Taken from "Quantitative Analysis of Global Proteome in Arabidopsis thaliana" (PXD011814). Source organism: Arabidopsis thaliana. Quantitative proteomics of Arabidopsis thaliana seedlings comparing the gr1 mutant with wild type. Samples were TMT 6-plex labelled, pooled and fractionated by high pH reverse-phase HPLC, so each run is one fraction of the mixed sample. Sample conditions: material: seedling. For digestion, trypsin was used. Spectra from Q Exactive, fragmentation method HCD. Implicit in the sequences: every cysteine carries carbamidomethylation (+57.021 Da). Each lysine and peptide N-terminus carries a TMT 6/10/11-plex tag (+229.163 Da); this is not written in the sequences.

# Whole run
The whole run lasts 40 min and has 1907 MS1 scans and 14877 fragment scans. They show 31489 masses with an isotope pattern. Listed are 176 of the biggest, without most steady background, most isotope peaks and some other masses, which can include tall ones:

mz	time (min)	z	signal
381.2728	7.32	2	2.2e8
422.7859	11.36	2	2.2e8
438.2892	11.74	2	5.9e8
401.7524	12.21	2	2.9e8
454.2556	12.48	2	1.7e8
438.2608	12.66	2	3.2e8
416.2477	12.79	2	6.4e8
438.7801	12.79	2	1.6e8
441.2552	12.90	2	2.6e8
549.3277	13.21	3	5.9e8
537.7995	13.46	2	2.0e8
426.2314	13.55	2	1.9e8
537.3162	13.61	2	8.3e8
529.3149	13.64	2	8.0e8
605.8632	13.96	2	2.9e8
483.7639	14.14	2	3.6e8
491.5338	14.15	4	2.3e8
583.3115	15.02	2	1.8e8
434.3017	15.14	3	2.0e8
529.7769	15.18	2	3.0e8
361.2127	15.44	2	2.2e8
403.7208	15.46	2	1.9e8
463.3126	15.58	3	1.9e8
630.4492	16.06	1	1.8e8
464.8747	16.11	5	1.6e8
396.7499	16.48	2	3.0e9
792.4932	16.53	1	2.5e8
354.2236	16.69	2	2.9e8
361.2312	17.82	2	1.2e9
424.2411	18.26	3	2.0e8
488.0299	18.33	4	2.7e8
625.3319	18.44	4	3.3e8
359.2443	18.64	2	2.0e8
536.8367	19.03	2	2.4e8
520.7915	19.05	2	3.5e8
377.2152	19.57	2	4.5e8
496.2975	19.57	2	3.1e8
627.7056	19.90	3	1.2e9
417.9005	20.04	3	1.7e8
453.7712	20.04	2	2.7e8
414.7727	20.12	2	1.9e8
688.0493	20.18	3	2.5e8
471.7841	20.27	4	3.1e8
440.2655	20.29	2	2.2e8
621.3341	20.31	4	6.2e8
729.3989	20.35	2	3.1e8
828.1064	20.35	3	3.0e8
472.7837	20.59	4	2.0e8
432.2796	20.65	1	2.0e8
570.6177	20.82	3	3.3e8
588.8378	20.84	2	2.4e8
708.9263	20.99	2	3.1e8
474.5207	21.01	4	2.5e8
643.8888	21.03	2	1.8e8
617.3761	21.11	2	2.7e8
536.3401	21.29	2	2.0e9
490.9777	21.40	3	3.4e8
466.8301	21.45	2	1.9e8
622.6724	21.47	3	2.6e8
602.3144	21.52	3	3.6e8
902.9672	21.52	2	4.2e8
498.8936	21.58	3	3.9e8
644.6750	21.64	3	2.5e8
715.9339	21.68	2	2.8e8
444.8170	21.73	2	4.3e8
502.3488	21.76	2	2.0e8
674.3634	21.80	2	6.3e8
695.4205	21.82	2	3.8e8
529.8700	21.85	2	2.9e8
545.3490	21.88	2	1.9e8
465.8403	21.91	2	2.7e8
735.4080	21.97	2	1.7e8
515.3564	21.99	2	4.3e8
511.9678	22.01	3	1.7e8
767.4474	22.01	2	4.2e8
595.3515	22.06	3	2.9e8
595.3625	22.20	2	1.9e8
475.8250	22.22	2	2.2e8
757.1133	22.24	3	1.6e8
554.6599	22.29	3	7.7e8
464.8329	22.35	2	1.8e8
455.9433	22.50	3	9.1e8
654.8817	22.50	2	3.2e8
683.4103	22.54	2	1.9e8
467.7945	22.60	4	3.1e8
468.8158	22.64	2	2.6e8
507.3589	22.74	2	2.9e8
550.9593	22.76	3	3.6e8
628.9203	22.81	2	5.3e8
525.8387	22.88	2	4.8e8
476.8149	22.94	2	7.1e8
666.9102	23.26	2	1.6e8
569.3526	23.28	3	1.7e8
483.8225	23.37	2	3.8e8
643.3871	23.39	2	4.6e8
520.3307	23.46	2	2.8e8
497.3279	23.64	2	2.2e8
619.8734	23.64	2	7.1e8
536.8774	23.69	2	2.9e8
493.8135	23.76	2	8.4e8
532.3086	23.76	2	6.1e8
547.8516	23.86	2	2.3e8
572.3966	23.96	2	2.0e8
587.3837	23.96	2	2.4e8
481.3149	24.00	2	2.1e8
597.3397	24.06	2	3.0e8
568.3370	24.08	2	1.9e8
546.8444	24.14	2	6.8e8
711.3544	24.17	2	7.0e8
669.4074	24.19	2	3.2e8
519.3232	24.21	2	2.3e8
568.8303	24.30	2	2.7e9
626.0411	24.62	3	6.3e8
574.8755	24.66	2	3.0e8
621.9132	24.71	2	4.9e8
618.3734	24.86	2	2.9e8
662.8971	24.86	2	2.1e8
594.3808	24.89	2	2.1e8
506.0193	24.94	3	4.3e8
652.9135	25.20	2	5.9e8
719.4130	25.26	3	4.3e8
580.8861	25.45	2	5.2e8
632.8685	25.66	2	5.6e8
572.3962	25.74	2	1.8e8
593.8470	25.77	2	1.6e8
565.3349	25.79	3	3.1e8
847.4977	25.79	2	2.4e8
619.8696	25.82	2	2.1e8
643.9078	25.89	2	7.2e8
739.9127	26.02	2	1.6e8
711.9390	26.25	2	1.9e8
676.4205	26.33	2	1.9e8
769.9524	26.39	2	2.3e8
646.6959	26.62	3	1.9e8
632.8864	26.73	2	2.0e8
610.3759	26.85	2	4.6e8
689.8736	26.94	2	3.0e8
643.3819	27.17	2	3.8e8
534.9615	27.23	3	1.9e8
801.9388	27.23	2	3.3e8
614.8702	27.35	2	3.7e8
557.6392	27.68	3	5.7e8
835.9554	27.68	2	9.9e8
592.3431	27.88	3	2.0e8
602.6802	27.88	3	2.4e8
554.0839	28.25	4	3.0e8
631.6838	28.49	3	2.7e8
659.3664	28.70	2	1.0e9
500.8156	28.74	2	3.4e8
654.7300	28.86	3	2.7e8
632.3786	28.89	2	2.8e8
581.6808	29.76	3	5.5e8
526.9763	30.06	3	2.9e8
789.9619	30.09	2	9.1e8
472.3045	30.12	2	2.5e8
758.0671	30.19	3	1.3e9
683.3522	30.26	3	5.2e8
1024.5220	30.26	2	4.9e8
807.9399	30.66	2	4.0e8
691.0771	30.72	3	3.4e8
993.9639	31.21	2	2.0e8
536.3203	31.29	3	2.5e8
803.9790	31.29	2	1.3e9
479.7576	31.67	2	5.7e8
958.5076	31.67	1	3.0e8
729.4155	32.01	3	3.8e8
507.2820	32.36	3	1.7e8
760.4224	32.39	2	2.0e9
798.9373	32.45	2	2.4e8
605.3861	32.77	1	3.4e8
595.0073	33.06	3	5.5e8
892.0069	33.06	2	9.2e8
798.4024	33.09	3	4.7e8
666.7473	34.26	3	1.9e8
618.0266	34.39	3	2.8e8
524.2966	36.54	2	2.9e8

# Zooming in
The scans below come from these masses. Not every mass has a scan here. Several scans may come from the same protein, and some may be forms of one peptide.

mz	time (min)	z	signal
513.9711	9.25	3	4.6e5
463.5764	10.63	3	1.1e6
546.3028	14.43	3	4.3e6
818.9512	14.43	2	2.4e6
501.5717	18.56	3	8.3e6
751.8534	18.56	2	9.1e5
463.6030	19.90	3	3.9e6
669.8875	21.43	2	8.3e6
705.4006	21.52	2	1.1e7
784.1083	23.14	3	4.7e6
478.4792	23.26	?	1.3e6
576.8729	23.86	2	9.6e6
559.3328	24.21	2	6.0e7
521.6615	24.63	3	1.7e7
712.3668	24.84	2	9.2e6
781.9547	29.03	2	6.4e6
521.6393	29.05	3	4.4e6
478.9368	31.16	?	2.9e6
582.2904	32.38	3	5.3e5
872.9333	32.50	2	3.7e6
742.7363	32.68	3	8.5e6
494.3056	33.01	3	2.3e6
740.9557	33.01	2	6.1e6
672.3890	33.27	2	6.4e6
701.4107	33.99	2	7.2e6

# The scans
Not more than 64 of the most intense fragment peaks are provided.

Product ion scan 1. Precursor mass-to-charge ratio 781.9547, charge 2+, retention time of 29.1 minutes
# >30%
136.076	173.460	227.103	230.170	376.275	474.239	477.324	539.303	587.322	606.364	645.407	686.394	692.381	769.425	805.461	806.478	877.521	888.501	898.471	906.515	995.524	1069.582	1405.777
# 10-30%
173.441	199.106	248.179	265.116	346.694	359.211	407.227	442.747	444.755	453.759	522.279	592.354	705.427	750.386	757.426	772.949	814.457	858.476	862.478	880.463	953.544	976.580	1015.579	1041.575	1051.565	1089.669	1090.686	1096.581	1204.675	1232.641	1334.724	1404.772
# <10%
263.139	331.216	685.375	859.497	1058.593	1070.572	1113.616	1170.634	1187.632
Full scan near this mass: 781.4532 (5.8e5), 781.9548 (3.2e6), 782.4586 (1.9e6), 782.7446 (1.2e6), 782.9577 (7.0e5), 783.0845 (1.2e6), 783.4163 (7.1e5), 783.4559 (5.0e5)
Candidates:
  EDLVATLSEK	0.99
Protein: Alanine--tRNA ligase, chloroplastic/mitochondrial (EMB86, Q9FFC7)
Annotated peaks: 230.170 is intact tag | 474.239 is b2 | 376.275 is y1 | 877.521 is y6 | 587.322 is b3 | 686.394 is b4 | 806.478 is y5 | 592.354 is y3 | 757.426 is b5 | 359.211 is b1 | 772.949 is prec-H2O^2 | 705.427 is y4 | 858.476 is b6 | 976.580 is y7 | 1089.669 is y8 | 953.544 is b7-H2O | 1187.632 is b9 | 859.497 is y6-H2O | 331.216 is a1 | 1058.593 is b8

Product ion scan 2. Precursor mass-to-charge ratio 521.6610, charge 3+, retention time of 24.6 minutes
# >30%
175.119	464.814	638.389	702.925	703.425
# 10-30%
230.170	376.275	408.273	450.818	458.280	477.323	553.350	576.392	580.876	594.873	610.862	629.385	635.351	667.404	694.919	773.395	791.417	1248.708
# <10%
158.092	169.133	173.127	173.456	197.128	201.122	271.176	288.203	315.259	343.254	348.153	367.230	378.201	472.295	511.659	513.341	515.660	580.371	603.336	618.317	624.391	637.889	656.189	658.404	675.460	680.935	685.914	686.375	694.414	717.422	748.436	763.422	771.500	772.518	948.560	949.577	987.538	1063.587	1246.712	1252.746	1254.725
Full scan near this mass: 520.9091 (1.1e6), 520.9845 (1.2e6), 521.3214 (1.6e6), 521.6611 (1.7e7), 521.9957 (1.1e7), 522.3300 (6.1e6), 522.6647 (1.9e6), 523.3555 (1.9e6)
Candidates:
  IDKLPYSIR	0.99
Protein: Aconitate hydratase 1 (ACO1, Q42560)
Annotated peaks: 638.389 is b7^2 | 175.119 is y1 | 464.814 is b4^2 | 230.170 is intact tag | 594.873 is b6^2 | 553.350 is y7^2 | 635.351 is y5 | 458.280 is b2 | 408.273 is b3^2 | 629.385 is b7-H2O^2 | 610.862 is y8^2 | 343.254 is b1 | 315.259 is a1 | 748.436 is y6 | 515.660 is prec-H2O^3 | 158.092 is y1-NH3 | 271.176 is y2-NH3 | 513.341 is b5^2 | 288.203 is y2 | 348.153 is int(PYS)

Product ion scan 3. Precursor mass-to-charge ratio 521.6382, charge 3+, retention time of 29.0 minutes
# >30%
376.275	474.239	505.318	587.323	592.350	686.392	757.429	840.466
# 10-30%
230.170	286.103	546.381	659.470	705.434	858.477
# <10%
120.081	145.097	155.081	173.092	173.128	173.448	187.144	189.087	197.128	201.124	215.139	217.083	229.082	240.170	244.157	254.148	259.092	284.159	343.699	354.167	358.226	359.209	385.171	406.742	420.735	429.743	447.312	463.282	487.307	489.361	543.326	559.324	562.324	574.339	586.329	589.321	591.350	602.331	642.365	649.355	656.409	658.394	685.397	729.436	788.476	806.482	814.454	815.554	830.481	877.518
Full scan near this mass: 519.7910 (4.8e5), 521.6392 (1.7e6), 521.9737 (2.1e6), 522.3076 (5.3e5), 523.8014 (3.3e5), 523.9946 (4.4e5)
The same neutral mass as scan 1, in a different charge state and at about the same time. Recurring here: that scan's b4, b5, b6, y1, y3, y4, y5 and y6.
Candidates:
  EDLVATLSEK	0.99
Protein: Alanine--tRNA ligase, chloroplastic/mitochondrial (EMB86, Q9FFC7)
Annotated peaks: 592.350 is y3 | 587.323 is b3 | 686.392 is b4 | 376.275 is y1 | 757.429 is b5 | 840.466 is b6-H2O | 505.318 is y2 | 474.239 is b2 | 858.477 is b6 | 705.434 is y4 | 230.170 is intact tag | 187.144 is int(TL-CO) | 806.482 is y5 | 658.394 is a4 | 155.081 is int(AT-H2O) | 574.339 is y3-H2O | 487.307 is y2-H2O | 877.518 is y6 | 559.324 is a3 | 173.092 is int(AT) | 830.481 is a6 | 189.087 is int(SE-CO) | 359.209 is b1 | 215.139 is int(TL) | 201.124 is int(LS) | 788.476 is y5-H2O | 729.436 is a5 | 173.128 is int(LS-CO) | 197.128 is int(TL-H2O) | 145.097 is int(AT-CO) | 244.157 is y2-H2O^2 | 217.083 is int(SE)

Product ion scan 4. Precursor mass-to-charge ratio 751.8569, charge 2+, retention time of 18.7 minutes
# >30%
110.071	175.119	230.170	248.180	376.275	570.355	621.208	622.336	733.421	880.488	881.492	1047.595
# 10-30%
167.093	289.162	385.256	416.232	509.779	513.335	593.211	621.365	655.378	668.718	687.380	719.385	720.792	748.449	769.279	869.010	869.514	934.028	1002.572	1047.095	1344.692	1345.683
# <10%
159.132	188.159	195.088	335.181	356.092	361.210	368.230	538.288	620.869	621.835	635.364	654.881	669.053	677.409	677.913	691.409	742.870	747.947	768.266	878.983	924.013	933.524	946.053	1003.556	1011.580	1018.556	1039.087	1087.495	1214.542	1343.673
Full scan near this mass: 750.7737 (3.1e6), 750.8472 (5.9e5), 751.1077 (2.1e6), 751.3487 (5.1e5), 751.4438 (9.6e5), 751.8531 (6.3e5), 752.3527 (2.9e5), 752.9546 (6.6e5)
Candidates:
  ADWHSCLDNR	0.80
Protein: Aconitate hydratase 1 (ACO1, Q42560), if the peptide is right
Annotated peaks: 230.170 is intact tag | 110.071 is imm(H) | 175.119 is y1 | 289.162 is y2 | 416.232 is b2 | 1214.542 is b8

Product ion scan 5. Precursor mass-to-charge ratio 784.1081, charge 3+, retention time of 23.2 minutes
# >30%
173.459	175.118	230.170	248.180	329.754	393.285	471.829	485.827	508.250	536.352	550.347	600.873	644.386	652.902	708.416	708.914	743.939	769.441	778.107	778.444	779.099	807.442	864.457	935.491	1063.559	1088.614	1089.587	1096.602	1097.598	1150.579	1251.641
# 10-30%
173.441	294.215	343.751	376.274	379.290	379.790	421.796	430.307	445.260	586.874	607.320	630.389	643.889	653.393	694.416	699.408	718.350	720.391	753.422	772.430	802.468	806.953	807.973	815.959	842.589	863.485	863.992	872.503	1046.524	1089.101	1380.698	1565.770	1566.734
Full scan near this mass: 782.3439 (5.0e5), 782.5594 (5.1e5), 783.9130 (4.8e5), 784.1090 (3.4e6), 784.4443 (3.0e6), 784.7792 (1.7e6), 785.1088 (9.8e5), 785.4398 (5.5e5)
Candidates:
  KVVGQETSQAGSLVAFDR	0.99
Protein: Alanine--tRNA ligase, chloroplastic/mitochondrial (EMB86, Q9FFC7)
Annotated peaks: 864.457 is y8 | 550.347 is b6^2 | 175.118 is y1 | 935.491 is y9 | 778.444 is prec-NH3^3 | 600.873 is b7^2 | 708.914 is b9^2 M+1 | 230.170 is intact tag | 708.416 is b9^2 | 1150.579 is y11 | 485.827 is b5^2 | 1063.559 is y10 | 807.442 is y7 | 644.386 is b8^2 | 508.250 is y4 | 743.939 is b10^2 | 1251.641 is y12 | 393.285 is b3^2 | 778.107 is prec-H2O^3 | 1088.614 is b17^2 | 294.215 is b1^2 | 343.751 is b2^2 | 699.408 is b9-H2O^2 | 815.959 is b12^2 | 607.320 is y5 | 421.796 is b4^2 | 863.992 is b13-NH3^2 | 806.953 is b12-H2O^2 | 863.485 is b13-H2O^2 | 1380.698 is y13 | 872.503 is b13^2 | 842.589 is b4 | 1046.524 is y10-NH3 | 1565.770 is y15 | 720.391 is y6

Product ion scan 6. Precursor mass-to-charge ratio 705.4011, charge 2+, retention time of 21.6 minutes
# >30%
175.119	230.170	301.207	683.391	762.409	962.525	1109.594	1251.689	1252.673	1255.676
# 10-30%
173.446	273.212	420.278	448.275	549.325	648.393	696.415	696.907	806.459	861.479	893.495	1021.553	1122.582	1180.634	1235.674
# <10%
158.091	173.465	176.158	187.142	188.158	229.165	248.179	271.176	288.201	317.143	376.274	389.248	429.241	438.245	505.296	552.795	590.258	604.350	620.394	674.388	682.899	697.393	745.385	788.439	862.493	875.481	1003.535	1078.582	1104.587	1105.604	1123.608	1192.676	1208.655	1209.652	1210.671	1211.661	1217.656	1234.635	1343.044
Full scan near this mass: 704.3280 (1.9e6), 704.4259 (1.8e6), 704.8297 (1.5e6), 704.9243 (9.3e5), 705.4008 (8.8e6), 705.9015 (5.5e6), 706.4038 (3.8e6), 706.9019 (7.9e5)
Candidates:
  AFTVGTSQTIR	0.99
Protein: Alanine--tRNA ligase, chloroplastic/mitochondrial (EMB86, Q9FFC7)
Annotated peaks: 230.170 is intact tag | 175.119 is y1 | 1109.594 is y10 | 301.207 is b1 | 962.525 is y9 | 762.409 is y7 | 549.325 is b3 | 806.459 is b6 | 648.393 is b4 | 273.212 is a1 | 448.275 is b2 | 861.479 is y8 | 1021.553 is b8 | 1122.582 is b9 | 893.495 is b7 | 1235.674 is b10 | 420.278 is a2 | 1104.587 is b9-H2O | 288.201 is y2 | 271.176 is y2-NH3 | 875.481 is b7-H2O | 158.091 is y1-NH3 | 1003.535 is b8-H2O | 604.350 is y5 | 620.394 is a4 | 788.439 is b6-H2O | 389.248 is y3 | 317.143 is int(TSQ) | 745.385 is y7-NH3 | 1217.656 is b10-H2O

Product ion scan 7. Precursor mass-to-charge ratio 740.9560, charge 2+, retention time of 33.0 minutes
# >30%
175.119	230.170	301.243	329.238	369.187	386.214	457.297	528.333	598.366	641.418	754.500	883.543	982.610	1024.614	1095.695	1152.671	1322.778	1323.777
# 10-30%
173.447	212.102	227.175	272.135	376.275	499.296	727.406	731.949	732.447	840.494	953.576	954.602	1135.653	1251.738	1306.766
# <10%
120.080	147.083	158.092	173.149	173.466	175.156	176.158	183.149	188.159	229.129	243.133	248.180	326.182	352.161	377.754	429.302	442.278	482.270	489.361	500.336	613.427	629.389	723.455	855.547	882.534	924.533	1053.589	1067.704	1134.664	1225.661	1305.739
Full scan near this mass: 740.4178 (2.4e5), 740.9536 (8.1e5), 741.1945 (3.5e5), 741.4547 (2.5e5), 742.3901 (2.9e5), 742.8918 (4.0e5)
Candidates:
  VQALLEVLPNR	0.99
Protein: Magnesium transporter MRS2-11, chloroplastic (MRS2-11, Q058N4)
Annotated peaks: 883.543 is b6 | 230.170 is intact tag | 1152.671 is y10 | 982.610 is b7 | 369.187 is y3-NH3 | 329.238 is b1 | 641.418 is b4 | 301.243 is a1 | 1024.614 is y9 | 754.500 is b5 | 528.333 is b3 | 598.366 is y5 | 457.297 is b2 | 175.119 is y1 | 1095.695 is b8 | 386.214 is y3 | 732.447 is prec-NH3^2 | 953.576 is y8 | 840.494 is y7 | 727.406 is y6 | 1135.653 is y10-NH3 | 272.135 is y2-NH3 | 499.296 is y4 | 212.102 is int(PN) | 731.949 is prec-H2O^2 | 227.175 is int(LL) | 482.270 is y4-NH3 | 500.336 is a3 | 855.547 is a6 | 243.133 is int(LE) | 1134.664 is y10-H2O | 429.302 is a2 | 1067.704 is a8 | 158.092 is y1-NH3

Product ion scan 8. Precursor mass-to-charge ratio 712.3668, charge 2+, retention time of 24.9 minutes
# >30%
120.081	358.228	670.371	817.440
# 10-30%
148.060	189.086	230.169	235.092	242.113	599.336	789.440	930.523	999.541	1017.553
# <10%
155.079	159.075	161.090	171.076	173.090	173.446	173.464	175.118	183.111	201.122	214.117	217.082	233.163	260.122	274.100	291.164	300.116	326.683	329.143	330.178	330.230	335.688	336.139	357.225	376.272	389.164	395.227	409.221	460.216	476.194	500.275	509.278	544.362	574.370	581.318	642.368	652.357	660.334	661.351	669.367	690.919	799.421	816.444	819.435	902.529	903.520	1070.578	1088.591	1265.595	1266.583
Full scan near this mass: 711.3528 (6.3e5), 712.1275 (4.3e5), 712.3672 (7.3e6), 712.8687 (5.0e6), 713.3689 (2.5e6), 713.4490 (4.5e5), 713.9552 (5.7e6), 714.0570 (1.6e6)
Candidates:
  QPGSAFISATSE	0.99
Protein: Large ribosomal subunit protein uL16x (RPL10C, Q93W22)
Annotated peaks: 817.440 is b6 | 670.371 is b5 | 358.228 is b1 | 120.081 is imm(F) | 235.092 is y2 | 930.523 is b7 | 1017.553 is b8 | 599.336 is b4 | 230.169 is intact tag | 148.060 is y1 | 999.541 is b8-H2O | 789.440 is a6 | 189.086 is int(TS) | 242.113 is int(PGS) | 171.076 is int(TS-H2O) | 217.082 is y2-H2O | 1088.591 is b9 | 336.139 is y3 | 330.230 is a1 | 581.318 is b4-H2O | 902.529 is a7 | 159.075 is int(SA) | 183.111 is int(IS-H2O) | 161.090 is int(TS-CO) | 1070.578 is b9-H2O | 652.357 is b5-H2O | 260.122 is int(SAT) | 460.216 is int(PGSAF) | 173.090 is int(AT) | 201.122 is int(IS) | 155.079 is int(PG) | 476.194 is y5-H2O | 389.164 is y4-H2O | 799.421 is b6-H2O

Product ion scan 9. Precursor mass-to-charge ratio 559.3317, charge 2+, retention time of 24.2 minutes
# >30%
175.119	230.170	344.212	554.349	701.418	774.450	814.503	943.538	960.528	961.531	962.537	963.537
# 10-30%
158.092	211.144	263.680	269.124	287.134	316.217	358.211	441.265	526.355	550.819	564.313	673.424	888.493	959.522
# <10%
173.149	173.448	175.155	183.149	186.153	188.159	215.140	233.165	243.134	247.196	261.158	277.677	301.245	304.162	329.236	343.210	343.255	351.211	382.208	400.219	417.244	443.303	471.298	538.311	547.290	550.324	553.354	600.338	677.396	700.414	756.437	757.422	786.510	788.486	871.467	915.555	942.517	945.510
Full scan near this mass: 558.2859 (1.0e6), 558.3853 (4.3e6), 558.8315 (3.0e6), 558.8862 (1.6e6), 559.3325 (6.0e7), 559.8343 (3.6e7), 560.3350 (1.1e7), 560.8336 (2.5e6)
Candidates:
  NPIFLER	0.99
Protein: NAD(P)H-quinone oxidoreductase subunit H, chloroplastic (ndhH, P56753)
Annotated peaks: 175.119 is y1 | 774.450 is y6 | 344.212 is b1 | 701.418 is b4 | 230.170 is intact tag | 554.349 is b3 | 814.503 is b5 | 943.538 is b6 | 316.217 is a1 | 550.819 is prec-NH3^2 | 526.355 is a3 | 441.265 is b2 | 287.134 is y2-NH3 | 358.211 is int(PIF) | 564.313 is y4 | 673.424 is a4 | 158.092 is y1-NH3 | 211.144 is int(PI) | 757.422 is y6-NH3 | 183.149 is int(PI-CO) | 400.219 is y3-NH3 | 547.290 is y4-NH3 | 677.396 is y5 | 243.134 is int(LE) | 304.162 is y2 | 417.244 is y3 | 261.158 is int(IF) | 600.338 is int(PIFLE) | 786.510 is a5 | 471.298 is int(PIFL) | 233.165 is int(IF-CO) | 550.324 is prec-H2O^2 | 215.140 is int(LE-CO) | 756.437 is y6-H2O

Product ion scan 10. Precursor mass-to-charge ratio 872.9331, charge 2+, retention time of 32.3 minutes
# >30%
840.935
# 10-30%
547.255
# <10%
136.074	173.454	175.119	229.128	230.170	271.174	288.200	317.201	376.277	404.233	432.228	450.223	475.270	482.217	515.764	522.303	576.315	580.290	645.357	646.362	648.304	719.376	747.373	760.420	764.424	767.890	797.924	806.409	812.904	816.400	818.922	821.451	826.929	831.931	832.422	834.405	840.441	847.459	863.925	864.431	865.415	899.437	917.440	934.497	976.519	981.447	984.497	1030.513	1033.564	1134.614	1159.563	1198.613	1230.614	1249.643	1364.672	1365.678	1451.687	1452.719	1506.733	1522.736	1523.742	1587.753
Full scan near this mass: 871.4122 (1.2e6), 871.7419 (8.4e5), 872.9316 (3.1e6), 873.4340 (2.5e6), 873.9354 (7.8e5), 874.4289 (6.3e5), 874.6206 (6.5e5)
Candidates:
  SDDTVSM[Oxidation]IEAYLR	0.99
Protein: Aconitate hydratase 1 (ACO1, Q42560)
Annotated peaks: 840.935 is prec-CH4SO^2 | 547.255 is b3 | 1134.614 is y10-CH4SO | 175.119 is y1 | 230.170 is intact tag | 522.303 is y4 | 747.373 is b5 | 432.228 is b2 | 1249.643 is y11-CH4SO | 917.440 is b7-CH4SO | 834.405 is b6 | 1159.563 is b9-CH4SO | 648.304 is b4 | 719.376 is a5 | 806.409 is a6 | 864.431 is prec-NH3^2 | 764.424 is y6 | 1033.564 is y9-CH4SO | 934.497 is y8-CH4SO | 1365.678 is y12-CH4SO M+1 | 981.447 is b7 | 136.074 is imm(Y) | 271.174 is y2-NH3 | 317.201 is b1 | 863.925 is prec-H2O^2 | 1364.672 is y12-CH4SO | 288.200 is y2 | 816.400 is b6-H2O | 404.233 is a2 | 1198.613 is y10

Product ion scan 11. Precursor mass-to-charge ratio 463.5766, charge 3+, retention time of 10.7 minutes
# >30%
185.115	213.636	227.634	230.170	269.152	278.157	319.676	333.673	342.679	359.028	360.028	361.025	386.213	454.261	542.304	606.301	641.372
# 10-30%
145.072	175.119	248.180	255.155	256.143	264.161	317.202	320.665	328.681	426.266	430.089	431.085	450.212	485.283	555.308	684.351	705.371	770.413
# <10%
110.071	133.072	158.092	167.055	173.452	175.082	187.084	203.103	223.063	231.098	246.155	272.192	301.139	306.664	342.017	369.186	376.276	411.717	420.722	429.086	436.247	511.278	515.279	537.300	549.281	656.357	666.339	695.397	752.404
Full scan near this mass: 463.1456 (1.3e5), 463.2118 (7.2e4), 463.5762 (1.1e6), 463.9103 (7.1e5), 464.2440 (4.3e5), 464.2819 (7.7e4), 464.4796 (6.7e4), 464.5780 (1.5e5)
Candidates:
  SHTEVGVGM[Oxidation]AR	0.99
Protein: Ferredoxin-like protein (At1g02180, A0A178WKE6)
Annotated peaks: 542.304 is y6-CH4SO | 454.261 is b2 | 269.152 is b3-H2O^2 | 641.372 is y7-CH4SO | 278.157 is b3^2 | 227.634 is b2^2 | 606.301 is y6 | 342.679 is b4^2 | 386.213 is y4-CH4SO | 230.170 is intact tag | 333.673 is b4-H2O^2 | 684.351 is b4 | 450.212 is y4 | 175.119 is y1 | 317.202 is b1 | 770.413 is y8-CH4SO | 426.266 is a2 | 485.283 is y5-CH4SO | 705.371 is y7 | 555.308 is b3 | 537.300 is b3-H2O | 656.357 is a4 | 411.717 is b6-H2O^2 | 110.071 is imm(H) | 436.247 is b2-H2O | 549.281 is y5 | 246.155 is y2 | 158.092 is y1-NH3 | 420.722 is b6^2 | 666.339 is b4-H2O

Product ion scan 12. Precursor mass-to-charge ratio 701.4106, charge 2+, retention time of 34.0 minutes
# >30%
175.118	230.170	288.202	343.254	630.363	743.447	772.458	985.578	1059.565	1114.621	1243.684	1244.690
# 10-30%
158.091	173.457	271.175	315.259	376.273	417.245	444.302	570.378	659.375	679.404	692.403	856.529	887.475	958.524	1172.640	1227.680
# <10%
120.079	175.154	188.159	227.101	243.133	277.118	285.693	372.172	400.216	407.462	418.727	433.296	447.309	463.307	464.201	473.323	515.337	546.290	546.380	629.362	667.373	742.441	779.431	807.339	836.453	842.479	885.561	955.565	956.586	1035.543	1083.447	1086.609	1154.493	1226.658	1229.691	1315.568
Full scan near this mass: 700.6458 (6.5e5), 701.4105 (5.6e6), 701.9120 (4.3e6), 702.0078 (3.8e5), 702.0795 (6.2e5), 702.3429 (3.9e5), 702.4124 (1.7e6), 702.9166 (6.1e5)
Candidates:
  LTADILEELR	0.99
Protein: Magnesium transporter MRS2-11, chloroplastic (MRS2-11, Q058N4)
Annotated peaks: 630.363 is b4 | 288.202 is y2 | 230.170 is intact tag | 772.458 is y6 | 743.447 is b5 | 1059.565 is y9 | 1114.621 is b8 | 175.118 is y1 | 343.254 is b1 | 985.578 is b7 | 856.529 is b6 | 315.259 is a1 | 958.524 is y8 | 417.245 is y3 | 1227.680 is b9 | 887.475 is y7 | 271.175 is y2-NH3 | 692.403 is prec-H2O^2 | 158.091 is y1-NH3 | 444.302 is b2 | 659.375 is y5 | 515.337 is b3 | 400.216 is y3-NH3 | 243.133 is int(LE) | 546.290 is y4
Looks chimeric with: FAM[Oxidation]LGAAGAIAPEILGK, charge 3, m/z 702.08; its peaks: 376.273 is y1 | 433.296 is y2 | 546.380 is y3 | 836.453 is b6 | 885.561 is y6 | 1035.543 is b9

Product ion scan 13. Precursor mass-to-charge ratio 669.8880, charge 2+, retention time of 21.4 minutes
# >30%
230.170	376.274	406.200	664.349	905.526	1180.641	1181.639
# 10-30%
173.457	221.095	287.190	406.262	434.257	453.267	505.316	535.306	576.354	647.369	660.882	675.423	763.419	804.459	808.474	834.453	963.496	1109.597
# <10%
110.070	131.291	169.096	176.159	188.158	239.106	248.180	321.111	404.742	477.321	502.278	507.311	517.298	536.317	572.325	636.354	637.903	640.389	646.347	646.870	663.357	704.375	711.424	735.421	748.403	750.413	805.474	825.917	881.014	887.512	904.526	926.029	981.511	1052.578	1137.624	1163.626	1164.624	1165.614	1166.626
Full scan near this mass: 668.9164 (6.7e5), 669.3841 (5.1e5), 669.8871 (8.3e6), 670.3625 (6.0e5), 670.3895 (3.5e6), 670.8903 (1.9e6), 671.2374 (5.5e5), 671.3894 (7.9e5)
Candidates:
  GFTEVAEK	0.99
Protein: Alpha-galactosidase (Q9LIN8)
Annotated peaks: 230.170 is intact tag | 664.349 is b4 | 376.274 is y1 | 763.419 is b5 | 576.354 is y3 | 963.496 is b7 | 834.453 is b6 | 675.423 is y4 | 434.257 is b2 | 287.190 is b1 | 505.316 is y2 | 660.882 is prec-H2O^2 | 535.306 is b3 | 406.262 is a2 | 804.459 is y5 | 636.354 is a4 | 735.421 is a5 | 1052.578 is y7 | 507.311 is a3 | 517.298 is b3-H2O

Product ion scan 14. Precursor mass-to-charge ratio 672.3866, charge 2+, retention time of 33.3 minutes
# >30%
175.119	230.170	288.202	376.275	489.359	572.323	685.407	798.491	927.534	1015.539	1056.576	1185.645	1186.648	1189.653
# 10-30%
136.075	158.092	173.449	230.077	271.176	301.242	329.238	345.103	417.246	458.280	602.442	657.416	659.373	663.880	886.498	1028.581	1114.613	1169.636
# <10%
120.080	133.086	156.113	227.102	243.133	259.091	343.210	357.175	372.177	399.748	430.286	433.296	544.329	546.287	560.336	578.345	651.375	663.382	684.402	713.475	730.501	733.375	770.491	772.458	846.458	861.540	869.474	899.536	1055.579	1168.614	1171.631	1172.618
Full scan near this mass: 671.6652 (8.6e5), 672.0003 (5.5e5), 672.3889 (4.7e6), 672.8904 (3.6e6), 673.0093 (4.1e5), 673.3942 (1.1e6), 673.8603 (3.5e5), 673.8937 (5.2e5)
Candidates:
  VENLLEELR	0.99
Protein: Alanine--tRNA ligase, chloroplastic/mitochondrial (EMB86, Q9FFC7)
Annotated peaks: 288.202 is y2 | 1056.576 is b7 | 685.407 is b4 | 927.534 is b6 | 175.119 is y1 | 230.170 is intact tag | 798.491 is b5 | 1015.539 is y8 | 572.323 is b3 | 886.498 is y7 | 329.238 is b1 | 417.246 is y3 | 458.280 is b2 | 663.880 is prec-NH3^2 | 301.242 is a1 | 657.416 is a4 | 271.176 is y2-NH3 | 158.092 is y1-NH3 | 1028.581 is a7 | 659.373 is y5 | 772.458 is y6 | 663.382 is prec-H2O^2 | 899.536 is a6 | 259.091 is int(EE) | 544.329 is a3 | 546.287 is y4 | 869.474 is y7-NH3 | 243.133 is int(LE) | 770.491 is a5 | 430.286 is a2 | 357.175 is int(ENL) | 372.177 is int(LEE)

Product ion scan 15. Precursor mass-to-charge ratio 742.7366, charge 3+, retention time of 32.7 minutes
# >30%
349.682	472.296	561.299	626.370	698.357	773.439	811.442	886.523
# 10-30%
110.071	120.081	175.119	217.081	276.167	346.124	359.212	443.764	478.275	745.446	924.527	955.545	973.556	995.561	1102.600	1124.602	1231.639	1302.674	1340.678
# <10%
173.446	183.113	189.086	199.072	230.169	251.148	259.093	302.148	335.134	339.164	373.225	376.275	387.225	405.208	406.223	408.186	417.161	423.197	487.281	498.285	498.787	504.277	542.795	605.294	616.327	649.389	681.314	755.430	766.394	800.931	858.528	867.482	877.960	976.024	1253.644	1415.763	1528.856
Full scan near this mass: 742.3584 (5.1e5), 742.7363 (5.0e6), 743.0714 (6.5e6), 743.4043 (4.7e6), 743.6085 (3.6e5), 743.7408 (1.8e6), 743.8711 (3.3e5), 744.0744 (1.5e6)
Candidates:
  ELPGFISEEALLHGVETR	0.99
Protein: hypothetical protein (AT9943_LOCUS17149, A0A7G2F241)
Annotated peaks: 773.439 is b5 | 698.357 is y6 | 561.299 is y5 | 626.370 is b4 | 811.442 is y7 | 886.523 is b6 | 472.296 is b2 | 349.682 is y6^2 | 120.081 is imm(F) | 276.167 is y2 | 924.527 is y8 | 995.561 is y9 | 1340.678 is y12 | 745.446 is a5 | 110.071 is imm(H) | 359.212 is b1 | 1302.674 is b10 | 1124.602 is y10 | 217.081 is int(SE) | 346.124 is int(SEE) | 973.556 is b7 | 1102.600 is b8 | 1231.639 is b9 | 175.119 is y1 | 955.545 is b7-H2O | 1415.763 is b11 | 1253.644 is y11 | 417.161 is int(SEEA) | 259.093 is int(EE) | 406.223 is y7^2 | 230.169 is intact tag | 405.208 is y3 | 504.277 is y4 | 423.197 is int(HGVE) | 1528.856 is b12 | 251.148 is int(LH) | 199.072 is int(SE-H2O) | 976.024 is b16^2 | 189.086 is int(SE-CO) | 498.787 is y9^2 M+1 | 858.528 is a6 | 498.285 is y9^2 | 755.430 is b5-H2O | 877.960 is y16^2 | 302.148 is int(PGF)

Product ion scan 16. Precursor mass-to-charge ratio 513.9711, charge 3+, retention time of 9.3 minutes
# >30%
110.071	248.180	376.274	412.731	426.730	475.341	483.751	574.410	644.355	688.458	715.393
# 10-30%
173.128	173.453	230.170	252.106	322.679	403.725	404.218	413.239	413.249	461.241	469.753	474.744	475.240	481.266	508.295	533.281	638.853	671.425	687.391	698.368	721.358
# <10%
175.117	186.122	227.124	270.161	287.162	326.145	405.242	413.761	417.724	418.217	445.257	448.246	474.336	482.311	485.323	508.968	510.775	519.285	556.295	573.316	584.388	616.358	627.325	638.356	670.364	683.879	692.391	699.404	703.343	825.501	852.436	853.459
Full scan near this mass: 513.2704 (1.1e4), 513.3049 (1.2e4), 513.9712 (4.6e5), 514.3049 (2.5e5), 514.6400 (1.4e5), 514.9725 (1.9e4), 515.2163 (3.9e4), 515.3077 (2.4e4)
Candidates:
  QSQAAHNVVK	0.99
Protein: Alanine--tRNA ligase, chloroplastic/mitochondrial (EMB86, Q9FFC7)
Annotated peaks: 475.341 is y2 | 110.071 is imm(H) | 715.393 is b5 | 688.458 is y4 | 376.274 is y1 | 483.751 is b7^2 | 574.410 is y3 | 426.730 is b6^2 | 644.355 is b4 | 230.170 is intact tag | 508.295 is prec-NH3^3 | 475.240 is b7-NH3^2 | 698.368 is b5-NH3 | 252.106 is int(HN) | 687.391 is a5 | 474.744 is b7-H2O^2 | 533.281 is b8^2 | 671.425 is y4-NH3 | 573.316 is b3 | 445.257 is b2 | 852.436 is b6 | 825.501 is y5 | 616.358 is a4 | 417.724 is b6-H2O^2 | 556.295 is b3-NH3 | 627.325 is b4-NH3 | 418.217 is b6-NH3^2

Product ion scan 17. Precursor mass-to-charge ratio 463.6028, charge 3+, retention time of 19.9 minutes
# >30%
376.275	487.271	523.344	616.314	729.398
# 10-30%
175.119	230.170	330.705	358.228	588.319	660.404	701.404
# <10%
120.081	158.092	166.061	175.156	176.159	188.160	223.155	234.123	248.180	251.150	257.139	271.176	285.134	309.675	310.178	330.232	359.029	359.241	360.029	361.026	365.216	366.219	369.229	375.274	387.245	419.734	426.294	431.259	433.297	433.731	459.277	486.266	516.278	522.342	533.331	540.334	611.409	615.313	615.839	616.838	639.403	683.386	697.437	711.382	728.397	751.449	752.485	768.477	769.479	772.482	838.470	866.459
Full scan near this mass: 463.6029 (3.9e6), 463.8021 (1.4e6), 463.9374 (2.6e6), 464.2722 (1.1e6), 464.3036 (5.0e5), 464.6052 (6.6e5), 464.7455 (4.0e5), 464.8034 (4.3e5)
Candidates:
  QEELHFK	0.99
Protein: Alanine--tRNA ligase, chloroplastic/mitochondrial (EMB86, Q9FFC7)
Annotated peaks: 616.314 is b3 | 523.344 is y2 | 729.398 is b4 | 376.275 is y1 | 487.271 is b2 | 230.170 is intact tag | 588.319 is a3 | 330.705 is y3^2 | 660.404 is y3 | 701.404 is a4 | 358.228 is b1 | 459.277 is a2 | 433.731 is b5^2 | 257.139 is int(HF-CO) | 251.150 is int(LH) | 285.134 is int(HF) | 223.155 is int(LH-CO) | 866.459 is b5 | 120.081 is imm(F) | 330.232 is a1 | 387.245 is y4^2 | 711.382 is b4-H2O

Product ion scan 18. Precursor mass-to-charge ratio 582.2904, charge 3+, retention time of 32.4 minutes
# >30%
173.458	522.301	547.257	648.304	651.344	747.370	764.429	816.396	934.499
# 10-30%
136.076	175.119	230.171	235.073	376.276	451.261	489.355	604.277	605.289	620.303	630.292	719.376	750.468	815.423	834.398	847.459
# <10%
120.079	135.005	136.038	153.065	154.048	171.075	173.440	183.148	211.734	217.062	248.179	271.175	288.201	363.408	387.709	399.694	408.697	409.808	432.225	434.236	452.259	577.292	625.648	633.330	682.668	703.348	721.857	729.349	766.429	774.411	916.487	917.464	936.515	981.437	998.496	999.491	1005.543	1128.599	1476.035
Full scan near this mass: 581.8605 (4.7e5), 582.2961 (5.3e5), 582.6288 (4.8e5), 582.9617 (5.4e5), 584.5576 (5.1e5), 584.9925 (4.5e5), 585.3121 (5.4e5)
The same neutral mass as scan 10, at another charge and at about the same time. The peaks in common include that scan's b4, b5, b6, b7, y1, y2, y4 and y6.
Candidates:
  SDDTVSM[Oxidation]IEAYLR	0.99
Protein: Aconitate hydratase 1 (ACO1, Q42560)
Annotated peaks: 648.304 is b4 | 651.344 is y5 | 547.257 is b3 | 764.429 is y6 | 522.301 is y4 | 747.370 is b5 | 816.396 is b6-H2O | 934.499 is y8-CH4SO | 175.119 is y1 | 136.076 is imm(Y) | 719.376 is a5 | 230.171 is intact tag | 630.292 is b4-H2O | 235.073 is int(SM[Oxidation]) | 834.398 is b6 | 847.459 is y7-CH4SO | 620.303 is a4 | 451.261 is y3 | 271.175 is y2-NH3 | 432.225 is b2 | 981.437 is b7 | 633.330 is y5-H2O | 999.491 is y8 M+1 | 998.496 is y8 | 217.062 is int(SM[Oxidation]-H2O) | 288.201 is y2 | 434.236 is y3-NH3

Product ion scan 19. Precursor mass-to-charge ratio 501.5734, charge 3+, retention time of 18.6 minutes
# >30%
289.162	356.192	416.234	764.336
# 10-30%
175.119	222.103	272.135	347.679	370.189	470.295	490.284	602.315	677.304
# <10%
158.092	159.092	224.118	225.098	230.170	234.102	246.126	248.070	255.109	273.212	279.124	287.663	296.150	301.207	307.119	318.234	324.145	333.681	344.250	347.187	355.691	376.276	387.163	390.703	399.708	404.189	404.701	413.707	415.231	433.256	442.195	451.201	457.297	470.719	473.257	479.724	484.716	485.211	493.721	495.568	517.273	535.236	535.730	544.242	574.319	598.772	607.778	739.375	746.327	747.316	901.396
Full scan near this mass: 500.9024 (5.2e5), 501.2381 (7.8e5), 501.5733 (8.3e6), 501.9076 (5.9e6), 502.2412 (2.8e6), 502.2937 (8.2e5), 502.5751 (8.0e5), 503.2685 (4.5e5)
Candidates:
  ADWHSCLDNR	0.99
Protein: Aconitate hydratase 1 (ACO1, Q42560)
Annotated peaks: 416.234 is b2 | 289.162 is y2 | 764.336 is y6 | 602.315 is b3 | 677.304 is y5 | 272.135 is y2-NH3 | 175.119 is y1 | 370.189 is b4^2 | 324.145 is int(WH) | 574.319 is a3 | 413.707 is b5^2 | 517.273 is y4 | 159.092 is imm(W) | 230.170 is intact tag | 451.201 is y7^2 | 495.568 is prec-H2O^3 | 301.207 is b1 | 248.070 is int(SC) | 404.189 is y3 | 535.730 is y8-NH3^2 | 296.150 is int(WH-CO) | 442.195 is y7-H2O^2 | 598.772 is b8-H2O^2 | 607.778 is b8^2 | 484.716 is b6-H2O^2 | 493.721 is b6^2 | 404.701 is b5-H2O^2 | 901.396 is y7 | 746.327 is y6-H2O | 747.316 is y6-NH3 | 739.375 is b4 | 158.092 is y1-NH3 | 225.098 is int(HS) | 535.236 is y8-H2O^2 | 387.163 is y3-NH3 | 544.242 is y8^2 | 273.212 is a1

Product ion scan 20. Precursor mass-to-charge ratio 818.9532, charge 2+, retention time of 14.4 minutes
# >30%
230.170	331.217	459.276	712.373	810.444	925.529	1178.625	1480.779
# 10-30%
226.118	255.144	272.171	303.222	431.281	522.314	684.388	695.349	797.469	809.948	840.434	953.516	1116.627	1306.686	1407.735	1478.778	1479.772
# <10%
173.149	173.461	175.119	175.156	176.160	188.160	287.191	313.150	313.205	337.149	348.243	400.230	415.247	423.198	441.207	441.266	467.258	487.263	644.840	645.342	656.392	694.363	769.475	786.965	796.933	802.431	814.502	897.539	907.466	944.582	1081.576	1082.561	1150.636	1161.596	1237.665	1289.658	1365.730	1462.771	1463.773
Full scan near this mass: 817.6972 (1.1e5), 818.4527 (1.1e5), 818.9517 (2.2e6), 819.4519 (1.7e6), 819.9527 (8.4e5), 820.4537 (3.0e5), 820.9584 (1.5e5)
Candidates:
  TQPQLQPQSQPR	0.99
Protein: Uncharacterized protein At1g08160 (At1g08160, Q8VZ13)
Annotated peaks: 1178.625 is y10 | 459.276 is b2 | 925.529 is b6 | 712.373 is y6 | 810.444 is prec-NH3^2 | 331.217 is b1 | 230.170 is intact tag | 797.469 is b5 | 684.388 is b4 | 1306.686 is y11 | 255.144 is y2-NH3 | 431.281 is a2 | 809.948 is prec-H2O^2 | 840.434 is y7 | 272.171 is y2 | 303.222 is a1 | 953.516 is y8 | 695.349 is y6-NH3 | 226.118 is int(QP) | 441.266 is b2-H2O | 694.363 is y6-H2O | 1081.576 is y9 | 1289.658 is y11-NH3 | 897.539 is a6 | 175.119 is y1 | 769.475 is a5 | 467.258 is int(QPQL) | 1463.773 is b11 M+1 | 1365.730 is b10 | 1150.636 is b8 | 1462.771 is b11 | 656.392 is a4 | 645.342 is y11-H2O^2 M+1 | 1161.596 is y10-NH3 | 487.263 is y4 | 313.150 is int(PQS) | 441.207 is int(QPQS) | 400.230 is y3 | 644.840 is y11-H2O^2 | 1237.665 is b9

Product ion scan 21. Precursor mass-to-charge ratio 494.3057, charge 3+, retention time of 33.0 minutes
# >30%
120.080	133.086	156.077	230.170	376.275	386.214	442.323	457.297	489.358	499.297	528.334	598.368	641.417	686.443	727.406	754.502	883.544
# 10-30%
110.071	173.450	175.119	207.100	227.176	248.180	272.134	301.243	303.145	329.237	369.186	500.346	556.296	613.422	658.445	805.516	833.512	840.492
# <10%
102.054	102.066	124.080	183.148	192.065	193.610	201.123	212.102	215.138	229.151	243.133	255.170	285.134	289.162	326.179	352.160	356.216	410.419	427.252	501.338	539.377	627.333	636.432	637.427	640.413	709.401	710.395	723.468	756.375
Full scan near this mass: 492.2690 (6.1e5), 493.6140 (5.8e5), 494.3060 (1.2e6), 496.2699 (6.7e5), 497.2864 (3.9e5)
The same neutral mass as scan 7, at another charge and at about the same time. The peaks in common include scan 7's b5, b6, y1, y3, y4, y5, y6 and y7.
Candidates:
  VQALLEVLPNR	0.99
Protein: Magnesium transporter MRS2-11, chloroplastic (MRS2-11, Q058N4)
Annotated peaks: 528.334 is b3 | 641.417 is b4 | 386.214 is y3 | 598.368 is y5 | 457.297 is b2 | 727.406 is y6 | 230.170 is intact tag | 883.544 is b6 | 754.502 is b5 | 499.297 is y4 | 329.237 is b1 | 369.186 is y3-NH3 | 840.492 is y7 | 175.119 is y1 | 227.176 is int(LL) | 301.243 is a1 | 613.422 is a4 | 272.134 is y2-NH3 | 243.133 is int(LE) | 709.401 is y6-H2O | 102.054 is imm(E) | 356.216 is int(LLE) | 289.162 is y2 | 212.102 is int(PN) | 427.252 is int(ALLE) | 193.610 is y3^2 | 215.138 is int(LE-CO)

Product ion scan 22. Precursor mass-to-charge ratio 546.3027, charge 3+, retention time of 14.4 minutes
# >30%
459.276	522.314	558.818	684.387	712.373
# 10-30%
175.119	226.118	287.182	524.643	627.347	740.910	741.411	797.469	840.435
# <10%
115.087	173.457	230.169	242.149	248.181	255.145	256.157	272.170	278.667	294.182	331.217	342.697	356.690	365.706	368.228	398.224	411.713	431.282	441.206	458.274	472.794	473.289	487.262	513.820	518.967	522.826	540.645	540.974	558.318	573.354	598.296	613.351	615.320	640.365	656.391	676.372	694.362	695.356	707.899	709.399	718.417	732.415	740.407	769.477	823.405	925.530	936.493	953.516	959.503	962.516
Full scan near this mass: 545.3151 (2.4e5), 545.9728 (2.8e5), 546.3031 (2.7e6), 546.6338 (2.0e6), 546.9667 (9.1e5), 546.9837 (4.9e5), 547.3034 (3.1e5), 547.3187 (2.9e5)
The same neutral mass as scan 20, in a different charge state and at about the same time. Shared peaks include scan 20's b5, b6, y1, y2, y4, y6, y7 and y8.
Candidates:
  TQPQLQPQSQPR	0.99
Protein: Uncharacterized protein At1g08160 (At1g08160, Q8VZ13)
Annotated peaks: 712.373 is y6 | 459.276 is b2 | 684.387 is b4 | 226.118 is int(QP) | 797.469 is b5 | 175.119 is y1 | 840.435 is y7 | 953.516 is y8 | 615.320 is y5 | 823.405 is y7-NH3 | 487.262 is y4 | 656.391 is a4 | 230.169 is intact tag | 694.362 is y6-H2O | 331.217 is b1 | 356.690 is y6^2 | 769.477 is a5 | 272.170 is y2 | 925.530 is b6 | 255.145 is y2-NH3 | 431.282 is a2 | 441.206 is int(QPQS) | 598.296 is y5-NH3 | 411.713 is y7-H2O^2 | 936.493 is y8-NH3 | 242.149 is int(QL)

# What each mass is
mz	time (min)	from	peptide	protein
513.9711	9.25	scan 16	QSQAAHNVVK	EMB86
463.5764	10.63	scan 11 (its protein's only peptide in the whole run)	SHTEVGVGM[Oxidation]AR	Ferredoxin-like protein (A0A178WKE6) (rests on one peptide)
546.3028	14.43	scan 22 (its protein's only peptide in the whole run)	TQPQLQPQSQPR	At1g08160 (rests on one peptide)
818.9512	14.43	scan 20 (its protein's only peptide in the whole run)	TQPQLQPQSQPR	At1g08160 (rests on one peptide)
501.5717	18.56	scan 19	ADWHSCLDNR	ACO1
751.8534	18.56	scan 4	ADWHSCLDNR (uncertain)	ACO1, if the peptide is right
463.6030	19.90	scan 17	QEELHFK	EMB86
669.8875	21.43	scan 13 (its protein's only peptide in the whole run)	GFTEVAEK	Alpha-galactosidase (Q9LIN8) (rests on one peptide)
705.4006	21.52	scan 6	AFTVGTSQTIR	EMB86
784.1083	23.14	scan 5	KVVGQETSQAGSLVAFDR	EMB86
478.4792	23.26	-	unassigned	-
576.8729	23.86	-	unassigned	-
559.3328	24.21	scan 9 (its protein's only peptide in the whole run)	NPIFLER	ndhH (rests on one peptide)
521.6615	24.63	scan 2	IDKLPYSIR	ACO1
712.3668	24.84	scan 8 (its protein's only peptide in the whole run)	QPGSAFISATSE	RPL10C (rests on one peptide)
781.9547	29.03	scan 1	EDLVATLSEK	EMB86
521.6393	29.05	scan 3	EDLVATLSEK	EMB86
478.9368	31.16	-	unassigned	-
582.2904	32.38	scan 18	SDDTVSM[Oxidation]IEAYLR	ACO1
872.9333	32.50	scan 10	SDDTVSM[Oxidation]IEAYLR	ACO1
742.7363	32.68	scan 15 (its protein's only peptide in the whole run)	ELPGFISEEALLHGVETR	hypothetical protein (A0A7G2F241) (rests on one peptide)
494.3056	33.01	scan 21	VQALLEVLPNR	MRS2-11
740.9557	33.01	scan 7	VQALLEVLPNR	MRS2-11
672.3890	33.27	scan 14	VENLLEELR	EMB86
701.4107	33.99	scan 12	LTADILEELR	MRS2-11

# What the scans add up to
- Scans 1, 3, 5, 6, 14, 16 and 17: 6 peptides of Alanine--tRNA ligase, chloroplastic/mitochondrial (EMB86, Q9FFC7). These scans cover residues 435-441, 516-525, 667-684, 824-832, 857-867 and 967-976 of its 978 residues.
- Scans 2, 10, 18 and 19: 3 peptides of Aconitate hydratase 1 (ACO1, Q42560). These scans cover residues 36-44, 330-342 and 391-400 of its 898 residues. Scan 4 may belong here too.
- Scans 7, 12 and 21: 2 peptides of Magnesium transporter MRS2-11, chloroplastic (MRS2-11, Q058N4). These scans cover residues 262-282 of its 459 residues.